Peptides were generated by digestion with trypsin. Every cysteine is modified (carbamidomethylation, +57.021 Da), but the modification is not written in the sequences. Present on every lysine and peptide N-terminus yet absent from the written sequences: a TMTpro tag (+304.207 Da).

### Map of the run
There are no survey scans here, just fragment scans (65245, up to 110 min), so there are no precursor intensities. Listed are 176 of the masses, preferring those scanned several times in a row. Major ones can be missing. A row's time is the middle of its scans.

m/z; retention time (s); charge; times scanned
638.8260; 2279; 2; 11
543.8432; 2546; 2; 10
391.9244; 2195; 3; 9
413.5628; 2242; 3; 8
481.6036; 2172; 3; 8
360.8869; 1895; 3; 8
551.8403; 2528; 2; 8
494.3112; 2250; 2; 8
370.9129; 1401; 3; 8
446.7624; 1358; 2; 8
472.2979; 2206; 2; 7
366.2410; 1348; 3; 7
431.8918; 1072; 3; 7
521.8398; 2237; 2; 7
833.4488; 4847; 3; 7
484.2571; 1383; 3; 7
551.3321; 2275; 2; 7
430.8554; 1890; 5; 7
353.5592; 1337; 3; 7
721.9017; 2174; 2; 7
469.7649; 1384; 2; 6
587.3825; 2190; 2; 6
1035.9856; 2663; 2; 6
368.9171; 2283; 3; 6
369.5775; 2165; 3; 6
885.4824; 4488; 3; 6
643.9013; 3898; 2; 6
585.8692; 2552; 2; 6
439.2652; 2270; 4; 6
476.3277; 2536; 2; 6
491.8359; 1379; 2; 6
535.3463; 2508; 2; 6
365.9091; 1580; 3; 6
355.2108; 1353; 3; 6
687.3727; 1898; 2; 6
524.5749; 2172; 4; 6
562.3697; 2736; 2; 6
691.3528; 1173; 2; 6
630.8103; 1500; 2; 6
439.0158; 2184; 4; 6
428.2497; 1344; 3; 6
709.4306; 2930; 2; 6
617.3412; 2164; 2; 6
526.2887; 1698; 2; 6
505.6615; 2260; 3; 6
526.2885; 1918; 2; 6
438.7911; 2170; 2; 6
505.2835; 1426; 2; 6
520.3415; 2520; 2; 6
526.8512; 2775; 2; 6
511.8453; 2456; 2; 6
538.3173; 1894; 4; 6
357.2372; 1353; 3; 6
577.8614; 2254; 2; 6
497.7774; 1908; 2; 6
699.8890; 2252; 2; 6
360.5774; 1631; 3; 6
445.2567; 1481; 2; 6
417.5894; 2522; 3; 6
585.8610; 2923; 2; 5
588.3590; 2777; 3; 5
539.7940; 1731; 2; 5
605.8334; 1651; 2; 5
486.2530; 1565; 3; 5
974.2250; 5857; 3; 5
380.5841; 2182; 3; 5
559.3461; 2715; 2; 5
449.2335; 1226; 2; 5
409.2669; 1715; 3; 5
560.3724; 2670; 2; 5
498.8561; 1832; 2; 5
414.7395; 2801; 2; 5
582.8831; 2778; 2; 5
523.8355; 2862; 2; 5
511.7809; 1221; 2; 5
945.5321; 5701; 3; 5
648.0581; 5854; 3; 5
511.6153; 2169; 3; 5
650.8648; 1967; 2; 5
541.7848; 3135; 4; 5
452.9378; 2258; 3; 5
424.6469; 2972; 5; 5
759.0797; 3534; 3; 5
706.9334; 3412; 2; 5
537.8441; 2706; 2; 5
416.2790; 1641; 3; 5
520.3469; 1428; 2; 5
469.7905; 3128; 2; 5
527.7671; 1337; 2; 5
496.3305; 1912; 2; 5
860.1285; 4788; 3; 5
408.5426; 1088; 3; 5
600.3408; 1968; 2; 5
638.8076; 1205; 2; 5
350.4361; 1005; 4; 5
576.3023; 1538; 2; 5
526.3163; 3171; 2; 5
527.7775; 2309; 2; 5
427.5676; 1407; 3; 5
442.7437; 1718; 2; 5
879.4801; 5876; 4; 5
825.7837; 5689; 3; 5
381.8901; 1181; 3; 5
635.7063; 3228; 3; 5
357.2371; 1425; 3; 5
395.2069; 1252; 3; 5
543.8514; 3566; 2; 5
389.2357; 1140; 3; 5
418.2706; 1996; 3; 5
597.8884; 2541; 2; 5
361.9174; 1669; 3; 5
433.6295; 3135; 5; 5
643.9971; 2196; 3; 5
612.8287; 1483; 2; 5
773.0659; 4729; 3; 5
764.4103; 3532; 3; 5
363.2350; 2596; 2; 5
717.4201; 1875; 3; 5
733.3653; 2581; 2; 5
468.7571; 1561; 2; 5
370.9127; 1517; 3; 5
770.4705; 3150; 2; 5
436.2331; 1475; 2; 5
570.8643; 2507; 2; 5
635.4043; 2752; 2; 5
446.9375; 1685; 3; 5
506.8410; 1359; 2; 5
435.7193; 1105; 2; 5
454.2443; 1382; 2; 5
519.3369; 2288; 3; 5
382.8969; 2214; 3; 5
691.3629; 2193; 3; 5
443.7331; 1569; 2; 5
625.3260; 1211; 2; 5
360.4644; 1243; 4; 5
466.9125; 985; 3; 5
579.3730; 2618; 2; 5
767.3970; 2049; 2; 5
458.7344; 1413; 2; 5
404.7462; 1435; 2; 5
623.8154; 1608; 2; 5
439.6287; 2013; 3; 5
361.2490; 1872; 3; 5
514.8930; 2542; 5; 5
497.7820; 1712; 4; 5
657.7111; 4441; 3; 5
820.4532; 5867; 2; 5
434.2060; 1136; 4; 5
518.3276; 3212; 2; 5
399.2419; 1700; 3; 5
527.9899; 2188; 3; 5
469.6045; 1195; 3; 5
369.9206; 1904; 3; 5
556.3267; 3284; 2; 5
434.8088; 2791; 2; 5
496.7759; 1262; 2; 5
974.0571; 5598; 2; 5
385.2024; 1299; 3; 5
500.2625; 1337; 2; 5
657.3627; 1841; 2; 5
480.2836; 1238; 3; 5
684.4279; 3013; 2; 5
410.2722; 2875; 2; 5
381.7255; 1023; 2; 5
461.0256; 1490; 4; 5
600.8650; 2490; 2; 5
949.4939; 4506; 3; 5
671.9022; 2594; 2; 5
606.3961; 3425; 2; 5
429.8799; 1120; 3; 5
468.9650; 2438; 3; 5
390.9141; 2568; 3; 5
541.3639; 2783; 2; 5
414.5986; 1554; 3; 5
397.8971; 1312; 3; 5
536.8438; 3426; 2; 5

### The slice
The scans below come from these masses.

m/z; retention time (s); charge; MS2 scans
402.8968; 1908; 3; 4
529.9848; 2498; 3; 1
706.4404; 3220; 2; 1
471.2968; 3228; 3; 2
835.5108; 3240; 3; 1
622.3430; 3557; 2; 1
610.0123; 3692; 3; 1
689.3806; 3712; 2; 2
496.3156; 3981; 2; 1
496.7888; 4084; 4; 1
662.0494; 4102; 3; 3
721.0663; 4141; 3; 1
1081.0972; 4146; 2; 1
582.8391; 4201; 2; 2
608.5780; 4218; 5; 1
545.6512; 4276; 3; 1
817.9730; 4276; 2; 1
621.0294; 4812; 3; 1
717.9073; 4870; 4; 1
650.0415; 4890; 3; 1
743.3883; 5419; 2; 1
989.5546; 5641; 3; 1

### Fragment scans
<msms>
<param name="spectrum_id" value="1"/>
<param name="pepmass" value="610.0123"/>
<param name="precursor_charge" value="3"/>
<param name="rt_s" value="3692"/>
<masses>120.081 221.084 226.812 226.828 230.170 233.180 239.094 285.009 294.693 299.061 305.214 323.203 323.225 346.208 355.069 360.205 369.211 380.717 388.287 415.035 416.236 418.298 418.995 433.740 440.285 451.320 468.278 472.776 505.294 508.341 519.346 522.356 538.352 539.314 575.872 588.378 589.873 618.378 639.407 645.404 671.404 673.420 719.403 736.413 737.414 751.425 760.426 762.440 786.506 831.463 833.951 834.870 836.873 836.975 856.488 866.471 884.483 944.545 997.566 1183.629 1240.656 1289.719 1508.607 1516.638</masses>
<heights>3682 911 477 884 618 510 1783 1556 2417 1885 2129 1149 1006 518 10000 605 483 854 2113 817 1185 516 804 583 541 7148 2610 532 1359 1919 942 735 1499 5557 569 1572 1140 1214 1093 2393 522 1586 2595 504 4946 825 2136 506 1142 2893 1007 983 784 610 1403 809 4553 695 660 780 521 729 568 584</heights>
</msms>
Possible identities:
- YAPTFIADGHK (0.99)
Ion assignments:
451.320 → y1+
539.314 → b2+
737.414 → b4+
884.483 → b5+
120.081 → immonium F
831.463 → y5+
468.278 → b1+
719.403 → b4-H2O+
294.693 → y2++
645.404 → y3+
760.426 → y4+
305.214 → cleaved tag
588.378 → y2+
856.488 → a5+
416.236 → y5++
323.203 → y3++
380.717 → y4++
866.471 → b5-H2O+
1183.629 → b8+
1289.719 → y9+
944.545 → y6+
997.566 → b6+
440.285 → a1+
472.776 → y6++
1240.656 → b9+

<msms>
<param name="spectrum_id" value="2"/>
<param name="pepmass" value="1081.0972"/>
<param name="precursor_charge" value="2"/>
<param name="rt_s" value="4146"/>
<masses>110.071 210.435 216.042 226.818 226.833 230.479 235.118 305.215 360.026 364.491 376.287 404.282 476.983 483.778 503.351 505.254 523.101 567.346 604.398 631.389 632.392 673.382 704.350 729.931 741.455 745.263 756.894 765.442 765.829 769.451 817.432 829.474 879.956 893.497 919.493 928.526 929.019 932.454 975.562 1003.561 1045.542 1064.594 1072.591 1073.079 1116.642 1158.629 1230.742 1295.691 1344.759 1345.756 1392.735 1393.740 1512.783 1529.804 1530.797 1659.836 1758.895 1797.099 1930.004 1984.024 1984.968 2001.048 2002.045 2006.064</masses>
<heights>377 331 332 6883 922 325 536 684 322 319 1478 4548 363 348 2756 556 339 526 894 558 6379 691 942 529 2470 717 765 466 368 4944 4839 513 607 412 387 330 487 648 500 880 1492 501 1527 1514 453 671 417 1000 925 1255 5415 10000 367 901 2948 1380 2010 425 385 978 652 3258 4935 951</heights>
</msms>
Possible identities:
- VVEHPHILDIAQQAMR (0.99)
Ion assignments:
632.392 → b3+
1392.735 → y12+
769.451 → b4+
817.432 → y7+
404.282 → b1+
503.351 → b2+
741.455 → a4+
1072.591 → precursor-NH3++
1045.542 → y9+
376.287 → a1+
1345.756 → b9+ iso1
1295.691 → y11+
704.350 → y6+
1344.759 → b9+
1529.804 → y13+
604.398 → a3+
1003.561 → b6+
756.894 → y13-NH3++
305.215 → cleaved tag
1158.629 → y10+
932.454 → y8+
505.254 → y4+
235.118 → internal-HP
975.562 → a6+
1116.642 → b7+
110.071 → immonium H
1512.783 → y13-NH3+
928.526 → b14++

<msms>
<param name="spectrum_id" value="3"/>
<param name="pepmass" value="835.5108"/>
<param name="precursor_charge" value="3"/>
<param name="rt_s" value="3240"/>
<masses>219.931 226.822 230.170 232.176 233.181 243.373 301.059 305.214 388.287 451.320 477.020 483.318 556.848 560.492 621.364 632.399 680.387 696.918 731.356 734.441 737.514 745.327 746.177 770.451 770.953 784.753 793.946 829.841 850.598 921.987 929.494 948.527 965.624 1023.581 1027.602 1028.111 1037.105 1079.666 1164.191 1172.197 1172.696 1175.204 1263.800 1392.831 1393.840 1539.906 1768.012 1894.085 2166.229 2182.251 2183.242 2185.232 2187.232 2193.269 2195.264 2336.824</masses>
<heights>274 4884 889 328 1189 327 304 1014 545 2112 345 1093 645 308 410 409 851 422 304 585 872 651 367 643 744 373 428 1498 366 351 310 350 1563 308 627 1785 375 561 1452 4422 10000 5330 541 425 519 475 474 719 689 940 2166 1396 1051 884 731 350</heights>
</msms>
Possible identities:
- KIDNALEKNDK (0.99)
Ion assignments:
451.320 → y1+
965.624 → b3+
829.841 → precursor-NH3+++
483.318 → b3++
305.214 → cleaved tag
737.514 → b1+
680.387 → y3+
770.953 → y8++ iso1
556.848 → y4++
770.451 → y8++
1027.602 → b10++
1079.666 → b4+
1393.840 → b7+ iso1
1539.906 → y8+
1768.012 → y10+
1392.831 → b7+
696.918 → b7++
621.364 → y5++
632.399 → b6++
850.598 → b2+

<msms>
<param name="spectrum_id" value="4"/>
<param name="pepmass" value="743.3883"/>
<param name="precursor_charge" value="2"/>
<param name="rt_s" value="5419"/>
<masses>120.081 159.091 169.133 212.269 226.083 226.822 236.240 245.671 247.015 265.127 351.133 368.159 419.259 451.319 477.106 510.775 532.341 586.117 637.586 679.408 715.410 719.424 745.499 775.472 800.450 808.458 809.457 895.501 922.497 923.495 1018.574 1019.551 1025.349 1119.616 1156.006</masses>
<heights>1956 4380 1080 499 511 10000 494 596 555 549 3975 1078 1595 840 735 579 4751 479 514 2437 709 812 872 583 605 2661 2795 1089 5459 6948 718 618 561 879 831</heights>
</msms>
Possible identities:
- NIFENPVWY (0.99)
Ion assignments:
922.497 → b5+
532.341 → b2+
159.091 → immonium W
808.458 → b4+
679.408 → b3+
120.081 → immonium F
419.259 → b1+
368.159 → y2+
1019.551 → b6+

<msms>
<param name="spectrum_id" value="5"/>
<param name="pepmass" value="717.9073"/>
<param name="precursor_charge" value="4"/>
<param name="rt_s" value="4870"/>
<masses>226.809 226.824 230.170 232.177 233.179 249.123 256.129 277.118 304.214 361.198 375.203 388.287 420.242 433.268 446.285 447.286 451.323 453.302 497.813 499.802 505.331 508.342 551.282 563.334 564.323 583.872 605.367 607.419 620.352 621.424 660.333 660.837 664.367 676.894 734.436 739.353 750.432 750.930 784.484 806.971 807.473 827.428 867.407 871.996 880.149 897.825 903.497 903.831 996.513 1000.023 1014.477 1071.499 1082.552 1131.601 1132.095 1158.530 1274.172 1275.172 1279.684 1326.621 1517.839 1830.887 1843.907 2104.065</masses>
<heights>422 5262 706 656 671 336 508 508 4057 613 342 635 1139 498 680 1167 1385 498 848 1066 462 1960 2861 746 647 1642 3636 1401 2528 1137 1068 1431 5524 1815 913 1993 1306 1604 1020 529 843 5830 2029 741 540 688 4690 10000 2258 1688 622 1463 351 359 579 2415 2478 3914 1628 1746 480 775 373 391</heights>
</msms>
Possible identities:
- QKEMNIFLEEYIDKR (0.99)
Ion assignments:
304.214 → y2++
620.352 → b5++
676.894 → b6++
750.930 → b7++ iso1
607.419 → y2+
750.432 → b7++
499.802 → y5++
497.813 → b3++
807.473 → b8++ iso1
563.334 → b4++
564.323 → y6++
1132.095 → b13++ iso1
806.971 → b8++
433.268 → b1+
1131.601 → b13++
Further peaks fit a co-eluting peptide: DMLYPASGFQSYQWR, charge 3, m/z 718.35; its peaks: y2+ 361.198, b2+ 551.282, b3+ 664.367, y5+ 739.353, b4+ 827.428, y6+ 867.407, y7+ 1014.477, y8+ 1071.499, b7+ 1082.552, y9+ 1158.530, y11+ 1326.621

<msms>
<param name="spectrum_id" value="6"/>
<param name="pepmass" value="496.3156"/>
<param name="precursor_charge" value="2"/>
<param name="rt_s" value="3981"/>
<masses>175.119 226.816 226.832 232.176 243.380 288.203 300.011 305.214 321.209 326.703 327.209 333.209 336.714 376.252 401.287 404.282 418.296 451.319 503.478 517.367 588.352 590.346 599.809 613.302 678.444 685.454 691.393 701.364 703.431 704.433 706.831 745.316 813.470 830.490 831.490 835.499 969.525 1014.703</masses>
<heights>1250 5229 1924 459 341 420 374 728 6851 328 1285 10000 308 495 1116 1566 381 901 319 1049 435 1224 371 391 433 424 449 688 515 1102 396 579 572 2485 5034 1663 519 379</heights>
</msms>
Possible identities: no confident match

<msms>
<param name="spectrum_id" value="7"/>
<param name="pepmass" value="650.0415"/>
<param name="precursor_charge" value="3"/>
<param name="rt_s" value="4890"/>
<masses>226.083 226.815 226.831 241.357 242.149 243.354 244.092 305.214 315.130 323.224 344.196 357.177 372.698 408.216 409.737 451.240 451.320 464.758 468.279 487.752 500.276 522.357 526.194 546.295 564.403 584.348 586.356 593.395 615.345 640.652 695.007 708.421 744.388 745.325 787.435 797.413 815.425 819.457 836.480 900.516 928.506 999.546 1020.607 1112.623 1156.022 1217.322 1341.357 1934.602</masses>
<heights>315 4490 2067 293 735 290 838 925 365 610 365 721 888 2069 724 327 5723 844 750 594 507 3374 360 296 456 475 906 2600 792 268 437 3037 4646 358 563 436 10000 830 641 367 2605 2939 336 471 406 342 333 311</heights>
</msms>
Possible identities:
- YFEAIALQDAAK (0.99)
Ion assignments:
815.425 → b4+
451.320 → y1+
744.388 → b3+
522.357 → y2+
708.421 → y4+
999.546 → b6+
928.506 → b5+
593.395 → y3+
305.214 → cleaved tag
244.092 → internal-QD
819.457 → y5-NH3+
615.345 → b2+
468.279 → b1+
242.149 → internal-LQ
409.737 → y5-H2O++
357.177 → internal-LQD
836.480 → y5+
787.435 → a4+
1112.623 → b7+
797.413 → b4-H2O+
900.516 → a5+
315.130 → internal-QDA
1020.607 → y7+

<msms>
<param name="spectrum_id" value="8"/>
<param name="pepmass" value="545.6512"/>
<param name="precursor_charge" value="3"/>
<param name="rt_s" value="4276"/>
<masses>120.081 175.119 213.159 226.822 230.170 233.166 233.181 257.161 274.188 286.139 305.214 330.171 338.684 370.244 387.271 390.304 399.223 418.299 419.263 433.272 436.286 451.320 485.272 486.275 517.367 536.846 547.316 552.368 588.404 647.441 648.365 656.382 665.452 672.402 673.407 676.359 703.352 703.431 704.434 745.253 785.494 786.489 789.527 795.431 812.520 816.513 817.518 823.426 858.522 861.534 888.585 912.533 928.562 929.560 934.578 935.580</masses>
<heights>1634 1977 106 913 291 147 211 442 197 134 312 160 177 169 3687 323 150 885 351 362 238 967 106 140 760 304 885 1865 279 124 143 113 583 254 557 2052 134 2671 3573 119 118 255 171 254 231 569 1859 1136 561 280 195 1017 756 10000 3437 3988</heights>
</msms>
Possible identities:
- NQEFFLTK (0.99)
Ion assignments:
676.359 → b3+
552.368 → y2+
120.081 → immonium F
823.426 → b4+
451.320 → y1+
547.316 → b2+
665.452 → y3+
305.214 → cleaved tag
795.431 → a4+
812.520 → y4+
648.365 → a3+
647.441 → y3-H2O+
Further peaks fit a co-eluting peptide: LVADLVR, charge 2, m/z 545.35; its peaks: y1+ 175.119, y2+ 274.188, y3+ 387.271, b2+ 517.367, b3+ 588.404, y6+ 672.402, b4+ 703.431, b5+ 816.513

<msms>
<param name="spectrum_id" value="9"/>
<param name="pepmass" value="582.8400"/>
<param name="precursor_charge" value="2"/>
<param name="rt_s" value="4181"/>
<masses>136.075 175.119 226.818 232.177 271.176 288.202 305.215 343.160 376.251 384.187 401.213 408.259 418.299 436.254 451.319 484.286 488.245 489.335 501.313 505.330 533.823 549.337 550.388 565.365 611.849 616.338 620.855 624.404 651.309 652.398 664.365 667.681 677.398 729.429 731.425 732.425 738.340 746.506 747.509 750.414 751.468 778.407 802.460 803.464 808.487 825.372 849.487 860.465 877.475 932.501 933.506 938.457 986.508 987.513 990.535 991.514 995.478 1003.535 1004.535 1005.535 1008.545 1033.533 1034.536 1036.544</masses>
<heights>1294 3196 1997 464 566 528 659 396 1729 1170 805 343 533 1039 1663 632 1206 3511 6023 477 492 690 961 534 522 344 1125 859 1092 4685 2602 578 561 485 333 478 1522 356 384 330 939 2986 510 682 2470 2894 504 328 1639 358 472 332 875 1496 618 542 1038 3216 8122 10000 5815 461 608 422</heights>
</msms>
Possible identities:
- MLDNVLR (0.99)
Ion assignments:
501.313 → y4+
175.119 → y1+
778.407 → b4+
664.365 → b3+
877.475 → b5+
436.254 → b1+
549.337 → b2+
305.215 → cleaved tag
484.286 → y4-NH3+
271.176 → y2-NH3+
288.202 → y2+
729.429 → y6+
343.160 → internal-LDN
616.338 → y5+
408.259 → a1+
750.414 → a4+
Further peaks fit a co-eluting peptide: ALYVGISSYSPER, charge 3, m/z 582.65; its peaks: y3+ 401.213, y4+ 488.245, b2+ 489.335, y5+ 651.309, b3+ 652.398, y6+ 738.340, b4+ 751.468, b5+ 808.487, y7+ 825.372, y8+ 938.457, y9+ 995.478

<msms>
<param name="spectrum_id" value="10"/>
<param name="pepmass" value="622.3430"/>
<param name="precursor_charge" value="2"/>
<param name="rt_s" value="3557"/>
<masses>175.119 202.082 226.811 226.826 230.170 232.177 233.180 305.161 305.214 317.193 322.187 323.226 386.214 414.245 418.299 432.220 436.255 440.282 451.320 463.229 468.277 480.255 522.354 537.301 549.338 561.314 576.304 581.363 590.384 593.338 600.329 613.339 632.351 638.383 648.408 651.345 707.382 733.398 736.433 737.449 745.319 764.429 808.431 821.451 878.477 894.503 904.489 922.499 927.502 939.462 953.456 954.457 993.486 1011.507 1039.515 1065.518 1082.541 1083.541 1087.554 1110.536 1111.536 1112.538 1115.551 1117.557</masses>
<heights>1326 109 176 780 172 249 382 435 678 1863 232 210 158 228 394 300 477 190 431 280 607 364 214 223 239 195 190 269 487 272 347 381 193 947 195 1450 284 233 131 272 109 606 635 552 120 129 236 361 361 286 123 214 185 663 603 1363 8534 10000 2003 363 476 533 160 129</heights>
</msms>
Possible identities:
- MTNIGTFR (0.99)
Ion assignments:
651.345 → b3+
175.119 → y1+
305.214 → cleaved tag
808.431 → y7+
764.429 → b4+
821.451 → b5+
436.255 → b1+
305.161 → y2-NH3+
613.339 → precursor-H2O++
480.255 → y4+
922.499 → b6+
707.382 → y6+
463.229 → y4-NH3+
593.338 → y5+
904.489 → b6-H2O+
322.187 → y2+
537.301 → b2+
736.433 → a4+
894.503 → a6+

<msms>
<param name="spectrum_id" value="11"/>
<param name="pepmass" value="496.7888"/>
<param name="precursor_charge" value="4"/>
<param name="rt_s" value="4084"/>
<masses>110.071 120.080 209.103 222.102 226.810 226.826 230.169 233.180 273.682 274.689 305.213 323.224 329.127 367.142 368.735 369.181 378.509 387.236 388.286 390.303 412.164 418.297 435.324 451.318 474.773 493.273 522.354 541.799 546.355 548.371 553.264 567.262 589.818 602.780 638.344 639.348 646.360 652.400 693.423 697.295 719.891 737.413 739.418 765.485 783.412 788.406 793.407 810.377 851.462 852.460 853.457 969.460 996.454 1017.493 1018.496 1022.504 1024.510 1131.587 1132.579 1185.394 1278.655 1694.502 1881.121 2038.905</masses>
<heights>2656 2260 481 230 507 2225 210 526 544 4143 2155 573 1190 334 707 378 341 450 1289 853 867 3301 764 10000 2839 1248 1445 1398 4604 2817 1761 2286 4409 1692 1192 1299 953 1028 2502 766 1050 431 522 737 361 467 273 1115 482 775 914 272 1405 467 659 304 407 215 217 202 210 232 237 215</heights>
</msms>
Possible identities:
- IQFLTEPDREK (0.99)
Ion assignments:
451.318 → y1+
546.355 → b2+
589.818 → y7++
418.297 → b1+
474.773 → y5++
693.423 → b3+
120.080 → immonium F
305.213 → cleaved tag
719.891 → y9++
646.360 → y8++
390.303 → a1+
368.735 → y3++

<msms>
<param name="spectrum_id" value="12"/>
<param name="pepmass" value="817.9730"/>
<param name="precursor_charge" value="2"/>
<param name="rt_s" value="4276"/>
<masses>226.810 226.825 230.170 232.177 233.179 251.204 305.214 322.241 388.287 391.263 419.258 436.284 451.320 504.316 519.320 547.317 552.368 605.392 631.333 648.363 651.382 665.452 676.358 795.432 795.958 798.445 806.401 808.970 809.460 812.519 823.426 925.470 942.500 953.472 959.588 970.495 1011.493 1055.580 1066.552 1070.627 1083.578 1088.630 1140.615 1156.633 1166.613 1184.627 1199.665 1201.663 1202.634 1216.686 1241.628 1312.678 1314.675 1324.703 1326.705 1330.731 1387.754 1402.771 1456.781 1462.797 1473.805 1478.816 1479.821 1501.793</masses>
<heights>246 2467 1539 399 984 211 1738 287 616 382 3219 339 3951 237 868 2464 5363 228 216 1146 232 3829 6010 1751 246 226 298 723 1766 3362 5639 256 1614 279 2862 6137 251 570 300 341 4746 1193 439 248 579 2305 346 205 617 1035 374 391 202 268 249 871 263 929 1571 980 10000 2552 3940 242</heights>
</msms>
Same neutral mass as scan 8, at another charge and at about the same time. Shared peaks include that scan's b2+, b3+, b4+, y1+, y2+, y3+ and y4+.
Possible identities:
- NQEFFLTK (0.99)
Ion assignments:
970.495 → b5+
676.358 → b3+
823.426 → b4+
552.368 → y2+
1083.578 → b6+
451.320 → y1+
665.452 → y3+
812.519 → y4+
419.258 → b1+
959.588 → y5+
547.317 → b2+
1184.627 → b7+
809.460 → precursor-NH3++
795.432 → a4+
305.214 → cleaved tag
942.500 → a5+
1088.630 → y6+
648.363 → a3+
1216.686 → y7+
519.320 → a2+
808.970 → precursor-H2O++
1166.613 → b7-H2O+
1055.580 → a6+
391.263 → a1+
1199.665 → y7-NH3+
1070.627 → y6-H2O+
1066.552 → b6-NH3+
806.401 → b4-NH3+
953.472 → b5-NH3+
1156.633 → a7+

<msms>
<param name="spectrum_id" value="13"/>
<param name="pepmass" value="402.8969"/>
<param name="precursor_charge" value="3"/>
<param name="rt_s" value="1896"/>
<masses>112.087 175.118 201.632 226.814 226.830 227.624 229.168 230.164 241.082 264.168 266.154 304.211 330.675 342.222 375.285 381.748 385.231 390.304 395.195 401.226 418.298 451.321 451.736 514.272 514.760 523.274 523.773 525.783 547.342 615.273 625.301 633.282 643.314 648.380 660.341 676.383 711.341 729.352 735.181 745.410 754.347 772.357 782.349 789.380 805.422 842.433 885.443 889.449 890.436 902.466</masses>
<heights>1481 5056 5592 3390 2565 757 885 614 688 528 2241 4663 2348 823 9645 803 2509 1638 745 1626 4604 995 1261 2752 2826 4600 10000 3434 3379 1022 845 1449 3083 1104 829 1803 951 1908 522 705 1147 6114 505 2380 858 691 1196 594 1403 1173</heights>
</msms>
Possible identities:
- LEEEARR (0.99)
Ion assignments:
772.357 → y6-NH3+
201.632 → y3++
175.118 → y1+
418.298 → b1+
547.342 → b2+
643.314 → y5-NH3+
514.272 → y4-NH3+
385.231 → y3-NH3+
789.380 → y6+
330.675 → y5++
266.154 → y4++
676.383 → b3+
390.304 → a1+
112.087 → immonium R-NH3
805.422 → b4+
660.341 → y5+
395.195 → y6++

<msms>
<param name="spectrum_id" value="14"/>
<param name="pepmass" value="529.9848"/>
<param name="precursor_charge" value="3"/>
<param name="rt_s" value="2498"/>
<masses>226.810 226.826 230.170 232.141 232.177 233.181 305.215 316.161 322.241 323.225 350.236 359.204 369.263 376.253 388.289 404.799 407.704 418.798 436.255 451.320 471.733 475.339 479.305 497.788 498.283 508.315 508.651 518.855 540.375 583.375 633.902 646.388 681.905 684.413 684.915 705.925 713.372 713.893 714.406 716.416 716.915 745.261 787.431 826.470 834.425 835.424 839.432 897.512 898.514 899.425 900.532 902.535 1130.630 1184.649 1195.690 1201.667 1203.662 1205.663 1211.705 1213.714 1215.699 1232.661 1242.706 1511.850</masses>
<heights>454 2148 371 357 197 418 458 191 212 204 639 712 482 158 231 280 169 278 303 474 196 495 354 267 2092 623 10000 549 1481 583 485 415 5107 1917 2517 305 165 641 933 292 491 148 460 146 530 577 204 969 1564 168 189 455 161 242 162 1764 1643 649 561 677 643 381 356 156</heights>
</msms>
Possible identities:
- KVLSETM(ox)R (0.70)
Ion assignments:
508.651 → precursor-CH4SO+++
359.204 → y3-CH4SO+
583.375 → b5++
518.855 → b4++
475.339 → b3++
633.902 → b6++
369.263 → b1++
787.431 → y7-CH4SO+
305.215 → cleaved tag
418.798 → b2++

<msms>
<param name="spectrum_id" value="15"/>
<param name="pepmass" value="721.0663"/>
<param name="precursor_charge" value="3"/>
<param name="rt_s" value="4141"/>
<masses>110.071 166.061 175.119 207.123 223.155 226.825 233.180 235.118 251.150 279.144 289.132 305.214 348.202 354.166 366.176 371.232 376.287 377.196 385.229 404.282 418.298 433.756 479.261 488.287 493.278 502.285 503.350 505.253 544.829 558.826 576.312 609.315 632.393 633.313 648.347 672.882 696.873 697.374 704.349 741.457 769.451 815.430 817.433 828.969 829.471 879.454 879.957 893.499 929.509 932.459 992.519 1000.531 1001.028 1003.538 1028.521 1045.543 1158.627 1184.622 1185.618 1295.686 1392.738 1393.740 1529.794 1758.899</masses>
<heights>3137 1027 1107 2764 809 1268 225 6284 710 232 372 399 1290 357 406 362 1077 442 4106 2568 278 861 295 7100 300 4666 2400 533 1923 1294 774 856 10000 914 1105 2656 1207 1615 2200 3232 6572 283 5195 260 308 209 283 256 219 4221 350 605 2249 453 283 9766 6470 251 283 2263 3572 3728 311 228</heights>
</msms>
Same neutral mass as scan 2, in a different charge state and at about the same time. Shared peaks include that scan's y6+, y7+, y8+, y9+, y10+, y11+, y12+ and y13+.
Possible identities:
- VVEHPHILDIAQQAMR (0.99)
Ion assignments:
632.393 → b3+
1045.543 → y9+
769.451 → b4+
1158.627 → y10+
235.118 → internal-HP
817.433 → y7+
502.285 → b6++
932.459 → y8+
385.229 → b4++
1393.740 → y12+ iso1
1392.738 → y12+
741.457 → a4+
110.071 → immonium H
207.123 → internal-HP-CO
672.882 → b9++
404.282 → b1+
503.350 → b2+
1295.686 → y11+
704.349 → y6+
697.374 → y12++ iso1
558.826 → b7++
348.202 → internal-PHI
696.873 → y12++
175.119 → y1+
648.347 → y11++
376.287 → a1+
633.313 → y5+
433.756 → b5++
223.155 → internal-HI-CO
576.312 → internal-PHILD
251.150 → internal-HI
505.253 → y4+
377.196 → y3+
366.176 → internal-VEH
305.214 → cleaved tag
289.132 → y2-NH3+
1529.794 → y13+
829.471 → b12++ iso1
493.278 → b6-H2O++
479.261 → internal-HILD
1028.521 → y9-NH3+
879.957 → y15++ iso1
828.969 → b12++
879.454 → y15++

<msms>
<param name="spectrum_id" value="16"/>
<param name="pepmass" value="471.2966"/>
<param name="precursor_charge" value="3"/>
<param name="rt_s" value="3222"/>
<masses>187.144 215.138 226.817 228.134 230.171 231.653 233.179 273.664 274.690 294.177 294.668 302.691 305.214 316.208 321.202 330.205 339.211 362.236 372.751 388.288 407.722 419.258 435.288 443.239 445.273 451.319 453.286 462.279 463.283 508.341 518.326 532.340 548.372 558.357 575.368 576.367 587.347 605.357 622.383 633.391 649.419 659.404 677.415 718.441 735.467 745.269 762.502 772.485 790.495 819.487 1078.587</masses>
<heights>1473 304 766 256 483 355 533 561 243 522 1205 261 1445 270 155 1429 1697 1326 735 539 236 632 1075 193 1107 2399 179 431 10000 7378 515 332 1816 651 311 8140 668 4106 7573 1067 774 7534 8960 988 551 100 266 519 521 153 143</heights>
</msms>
Possible identities:
- GTITINGK (0.99)
Ion assignments:
463.283 → b2+
677.415 → b4+
576.367 → b3+
622.383 → y3+
659.404 → b4-H2O+
508.341 → y2+
605.357 → y3-NH3+
451.319 → y1+
548.372 → a3+
187.144 → internal-TI-CO
305.214 → cleaved tag
362.236 → b1+
445.273 → b2-H2O+
435.288 → a2+
718.441 → y4-NH3+
649.419 → a4+
558.357 → b3-H2O+
735.467 → y4+
790.495 → b5+
772.485 → b5-H2O+
215.138 → internal-TI
762.502 → a5+
228.134 → internal-IN
819.487 → y5-NH3+

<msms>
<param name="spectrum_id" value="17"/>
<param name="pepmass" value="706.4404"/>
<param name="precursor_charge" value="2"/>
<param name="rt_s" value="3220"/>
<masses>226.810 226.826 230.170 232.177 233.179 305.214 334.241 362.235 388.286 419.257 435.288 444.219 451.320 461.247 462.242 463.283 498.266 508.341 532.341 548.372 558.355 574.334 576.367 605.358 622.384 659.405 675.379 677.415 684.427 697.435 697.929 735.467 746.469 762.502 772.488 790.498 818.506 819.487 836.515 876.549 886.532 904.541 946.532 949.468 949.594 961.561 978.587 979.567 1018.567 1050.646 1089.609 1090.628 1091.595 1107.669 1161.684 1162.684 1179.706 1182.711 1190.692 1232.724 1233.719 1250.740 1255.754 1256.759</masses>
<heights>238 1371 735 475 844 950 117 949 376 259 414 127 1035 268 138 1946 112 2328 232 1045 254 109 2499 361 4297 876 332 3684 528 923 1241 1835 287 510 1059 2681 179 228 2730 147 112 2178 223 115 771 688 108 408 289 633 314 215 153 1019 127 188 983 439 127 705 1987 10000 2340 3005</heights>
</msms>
The same neutral mass as scan 16, in a different charge state and at about the same time. Shared peaks include that scan's b2+, b3+, b4+, b5+, y1+, y2+, y3+ and y4+.
Possible identities:
- GTITINGK (0.99)
Ion assignments:
622.384 → y3+
677.415 → b4+
836.515 → y5+
790.498 → b5+
576.367 → b3+
508.341 → y2+
904.541 → b6+
463.283 → b2+
735.467 → y4+
697.929 → precursor-NH3++
772.488 → b5-H2O+
548.372 → a3+
451.320 → y1+
305.214 → cleaved tag
362.235 → b1+
697.435 → precursor-H2O++
659.405 → b4-H2O+
949.594 → y6+
961.561 → b7+
1050.646 → y7+
762.502 → a5+
435.288 → a2+
605.358 → y3-NH3+
558.355 → b3-H2O+
819.487 → y5-NH3+
818.506 → y5-H2O+
876.549 → a6+
334.241 → a1+
886.532 → b6-H2O+

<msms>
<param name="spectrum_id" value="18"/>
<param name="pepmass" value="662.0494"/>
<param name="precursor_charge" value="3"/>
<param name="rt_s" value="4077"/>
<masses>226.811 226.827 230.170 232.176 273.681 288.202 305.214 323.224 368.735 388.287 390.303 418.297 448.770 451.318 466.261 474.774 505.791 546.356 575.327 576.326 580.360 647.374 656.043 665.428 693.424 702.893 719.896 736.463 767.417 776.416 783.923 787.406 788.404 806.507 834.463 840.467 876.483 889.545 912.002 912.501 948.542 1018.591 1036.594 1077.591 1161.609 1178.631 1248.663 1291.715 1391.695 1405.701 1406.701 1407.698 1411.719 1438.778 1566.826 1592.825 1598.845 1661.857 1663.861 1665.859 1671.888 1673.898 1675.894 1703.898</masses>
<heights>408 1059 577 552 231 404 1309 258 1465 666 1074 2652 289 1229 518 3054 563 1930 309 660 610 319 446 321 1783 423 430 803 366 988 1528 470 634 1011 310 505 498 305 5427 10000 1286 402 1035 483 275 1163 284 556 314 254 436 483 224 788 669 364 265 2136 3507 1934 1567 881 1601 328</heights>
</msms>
Same neutral mass as scan 11, at another charge and at about the same time. Shared peaks include scan 11's b1+, b2+, b3+, y1+, y3++, y5++ and y9++.
Possible identities:
- IQFLTEPDREK (0.99)
Ion assignments:
474.774 → y5++
418.297 → b1+
546.356 → b2+
693.424 → b3+
783.923 → y10++
368.735 → y3++
305.214 → cleaved tag
948.542 → y5+
451.318 → y1+
1178.631 → y7+
390.303 → a1+
1036.594 → b6+
806.507 → b4+
736.463 → y3+
1438.778 → y9+
580.360 → y2+
1291.715 → y8+
466.261 → y5-NH3++
1077.591 → y6+
656.043 → precursor-H2O+++
719.896 → y9++
702.893 → b9++
1018.591 → b6-H2O+
767.417 → b10++
665.428 → a3+
834.463 → y4-NH3+
889.545 → b5-H2O+
1161.609 → y7-NH3+

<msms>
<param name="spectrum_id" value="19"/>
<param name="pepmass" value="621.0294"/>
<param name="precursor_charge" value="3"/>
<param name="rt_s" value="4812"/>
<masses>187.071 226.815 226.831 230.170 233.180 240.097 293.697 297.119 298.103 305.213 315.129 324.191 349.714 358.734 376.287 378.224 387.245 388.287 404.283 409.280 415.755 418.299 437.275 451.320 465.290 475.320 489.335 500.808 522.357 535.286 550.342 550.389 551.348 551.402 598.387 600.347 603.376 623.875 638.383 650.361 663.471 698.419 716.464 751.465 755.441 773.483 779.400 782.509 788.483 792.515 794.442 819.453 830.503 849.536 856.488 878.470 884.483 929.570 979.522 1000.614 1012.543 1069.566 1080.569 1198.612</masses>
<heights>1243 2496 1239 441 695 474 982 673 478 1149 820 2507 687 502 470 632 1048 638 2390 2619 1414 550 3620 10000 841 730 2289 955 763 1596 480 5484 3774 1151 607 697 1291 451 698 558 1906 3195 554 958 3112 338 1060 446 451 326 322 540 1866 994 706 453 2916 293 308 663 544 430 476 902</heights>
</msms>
Possible identities:
- VFFGEQGELVK (0.99)
Ion assignments:
451.320 → y1+
550.389 → y2+
551.348 → b2+
698.419 → b3+
755.441 → b4+
884.483 → b5+
404.283 → b1+
663.471 → y3+
187.071 → internal-GE
305.213 → cleaved tag
849.536 → y5+
1198.612 → b8+
315.129 → internal-GEQ
856.488 → a5+
297.119 → internal-GEQ-H2O
1012.543 → b6+
376.287 → a1+
1069.566 → b7+
792.515 → y4+

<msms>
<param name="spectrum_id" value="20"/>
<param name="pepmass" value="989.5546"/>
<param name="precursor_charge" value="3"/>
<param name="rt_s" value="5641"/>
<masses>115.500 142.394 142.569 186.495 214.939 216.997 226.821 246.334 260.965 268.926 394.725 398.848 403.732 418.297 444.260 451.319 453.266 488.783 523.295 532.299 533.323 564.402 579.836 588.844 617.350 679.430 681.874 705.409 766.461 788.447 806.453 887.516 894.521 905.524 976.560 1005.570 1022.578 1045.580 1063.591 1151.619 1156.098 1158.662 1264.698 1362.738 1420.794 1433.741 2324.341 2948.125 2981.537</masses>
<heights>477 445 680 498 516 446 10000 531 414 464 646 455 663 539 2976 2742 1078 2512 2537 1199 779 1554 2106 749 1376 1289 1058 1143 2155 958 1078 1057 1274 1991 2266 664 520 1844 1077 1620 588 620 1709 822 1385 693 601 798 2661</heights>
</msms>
Possible identities:
- LDTATVASLGEAIGVLEQQSDLK (0.99)
Ion assignments:
451.319 → y1+
976.560 → b7+
766.461 → y4+
905.524 → b6+
1045.580 → b8-H2O+
1264.698 → y8+
1151.619 → y7+
564.402 → y2+
1420.794 → y10+
679.430 → y3+
894.521 → y5+
705.409 → b4+
806.453 → b5+
1063.591 → b8+
887.516 → b6-H2O+
788.447 → b5-H2O+
1362.738 → b11+
533.323 → b2+
1158.662 → b9-H2O+
418.297 → b1+
1022.578 → y6+

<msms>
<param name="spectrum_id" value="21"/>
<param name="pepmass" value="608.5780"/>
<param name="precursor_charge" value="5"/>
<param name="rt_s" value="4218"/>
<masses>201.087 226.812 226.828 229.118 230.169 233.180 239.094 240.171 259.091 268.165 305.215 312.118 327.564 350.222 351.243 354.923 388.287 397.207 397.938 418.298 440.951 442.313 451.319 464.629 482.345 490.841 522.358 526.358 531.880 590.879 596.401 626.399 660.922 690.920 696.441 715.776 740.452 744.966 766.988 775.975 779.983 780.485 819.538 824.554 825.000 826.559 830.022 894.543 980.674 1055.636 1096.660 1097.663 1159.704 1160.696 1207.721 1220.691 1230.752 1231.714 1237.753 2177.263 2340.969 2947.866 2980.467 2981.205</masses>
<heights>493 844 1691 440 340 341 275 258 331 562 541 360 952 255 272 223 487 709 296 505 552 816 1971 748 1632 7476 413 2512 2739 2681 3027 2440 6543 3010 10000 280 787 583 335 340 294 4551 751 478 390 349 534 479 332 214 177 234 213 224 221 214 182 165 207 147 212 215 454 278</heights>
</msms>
Possible identities:
- LKLVEEAPAVEAEAPKK (0.99)
Ion assignments:
696.441 → b7++
490.841 → y3++
660.922 → b6++
780.485 → b9++
596.401 → b5++
690.920 → y7++
531.880 → b4++
590.879 → y5++
526.358 → y4++
626.399 → y6++
451.319 → y1+
482.345 → b3++
327.564 → y3+++
442.313 → y2++
740.452 → y8++
397.207 → internal-PAVE
744.966 → b8++
268.165 → internal-PAV
305.215 → cleaved tag
830.022 → b10++
418.298 → b1+
201.087 → internal-EA
894.543 → b11++
229.118 → internal-VE
775.975 → y9++
980.674 → y3+
259.091 → internal-EE
351.243 → y4+++

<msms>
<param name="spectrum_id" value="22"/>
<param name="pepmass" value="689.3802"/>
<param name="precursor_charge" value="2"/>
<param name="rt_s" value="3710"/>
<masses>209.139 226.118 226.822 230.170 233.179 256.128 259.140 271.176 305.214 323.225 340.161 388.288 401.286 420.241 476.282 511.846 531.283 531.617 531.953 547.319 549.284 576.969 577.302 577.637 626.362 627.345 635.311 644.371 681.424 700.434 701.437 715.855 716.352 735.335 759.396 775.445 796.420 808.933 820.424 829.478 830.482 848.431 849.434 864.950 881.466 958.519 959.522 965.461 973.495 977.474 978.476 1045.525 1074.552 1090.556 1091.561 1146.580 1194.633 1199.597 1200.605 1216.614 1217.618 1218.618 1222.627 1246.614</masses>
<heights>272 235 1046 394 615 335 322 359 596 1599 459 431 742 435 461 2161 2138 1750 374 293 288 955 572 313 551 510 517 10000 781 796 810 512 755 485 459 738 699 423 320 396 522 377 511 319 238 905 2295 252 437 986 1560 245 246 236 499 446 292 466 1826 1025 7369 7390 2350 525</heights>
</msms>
Possible identities:
- DEEGLEIIR (0.90)
Ion assignments:
977.474 → b6+
958.519 → y8+
700.434 → y6+
401.286 → y3+
305.214 → cleaved tag
420.241 → b1+
829.478 → y7+
848.431 → b5+
271.176 → y2-NH3+
549.284 → b2+
1090.556 → b7+

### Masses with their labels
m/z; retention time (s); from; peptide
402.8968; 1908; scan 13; LEEEARR
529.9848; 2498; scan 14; KVLSETM(ox)R (uncertain)
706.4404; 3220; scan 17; GTITINGK
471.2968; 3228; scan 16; GTITINGK
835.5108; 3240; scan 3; KIDNALEKNDK
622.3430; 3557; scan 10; MTNIGTFR
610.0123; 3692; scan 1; YAPTFIADGHK
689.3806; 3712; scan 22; DEEGLEIIR
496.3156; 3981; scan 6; no label
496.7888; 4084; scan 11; IQFLTEPDREK
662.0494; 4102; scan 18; IQFLTEPDREK
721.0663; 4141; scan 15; VVEHPHILDIAQQAMR
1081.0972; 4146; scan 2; VVEHPHILDIAQQAMR
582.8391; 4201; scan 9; MLDNVLR
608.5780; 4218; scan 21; LKLVEEAPAVEAEAPKK
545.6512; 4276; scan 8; NQEFFLTK
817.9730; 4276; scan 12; NQEFFLTK
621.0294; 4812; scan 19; VFFGEQGELVK
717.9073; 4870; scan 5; QKEMNIFLEEYIDKR
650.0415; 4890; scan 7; YFEAIALQDAAK
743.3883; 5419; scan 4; NIFENPVWY
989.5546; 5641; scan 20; LDTATVASLGEAIGVLEQQSDLK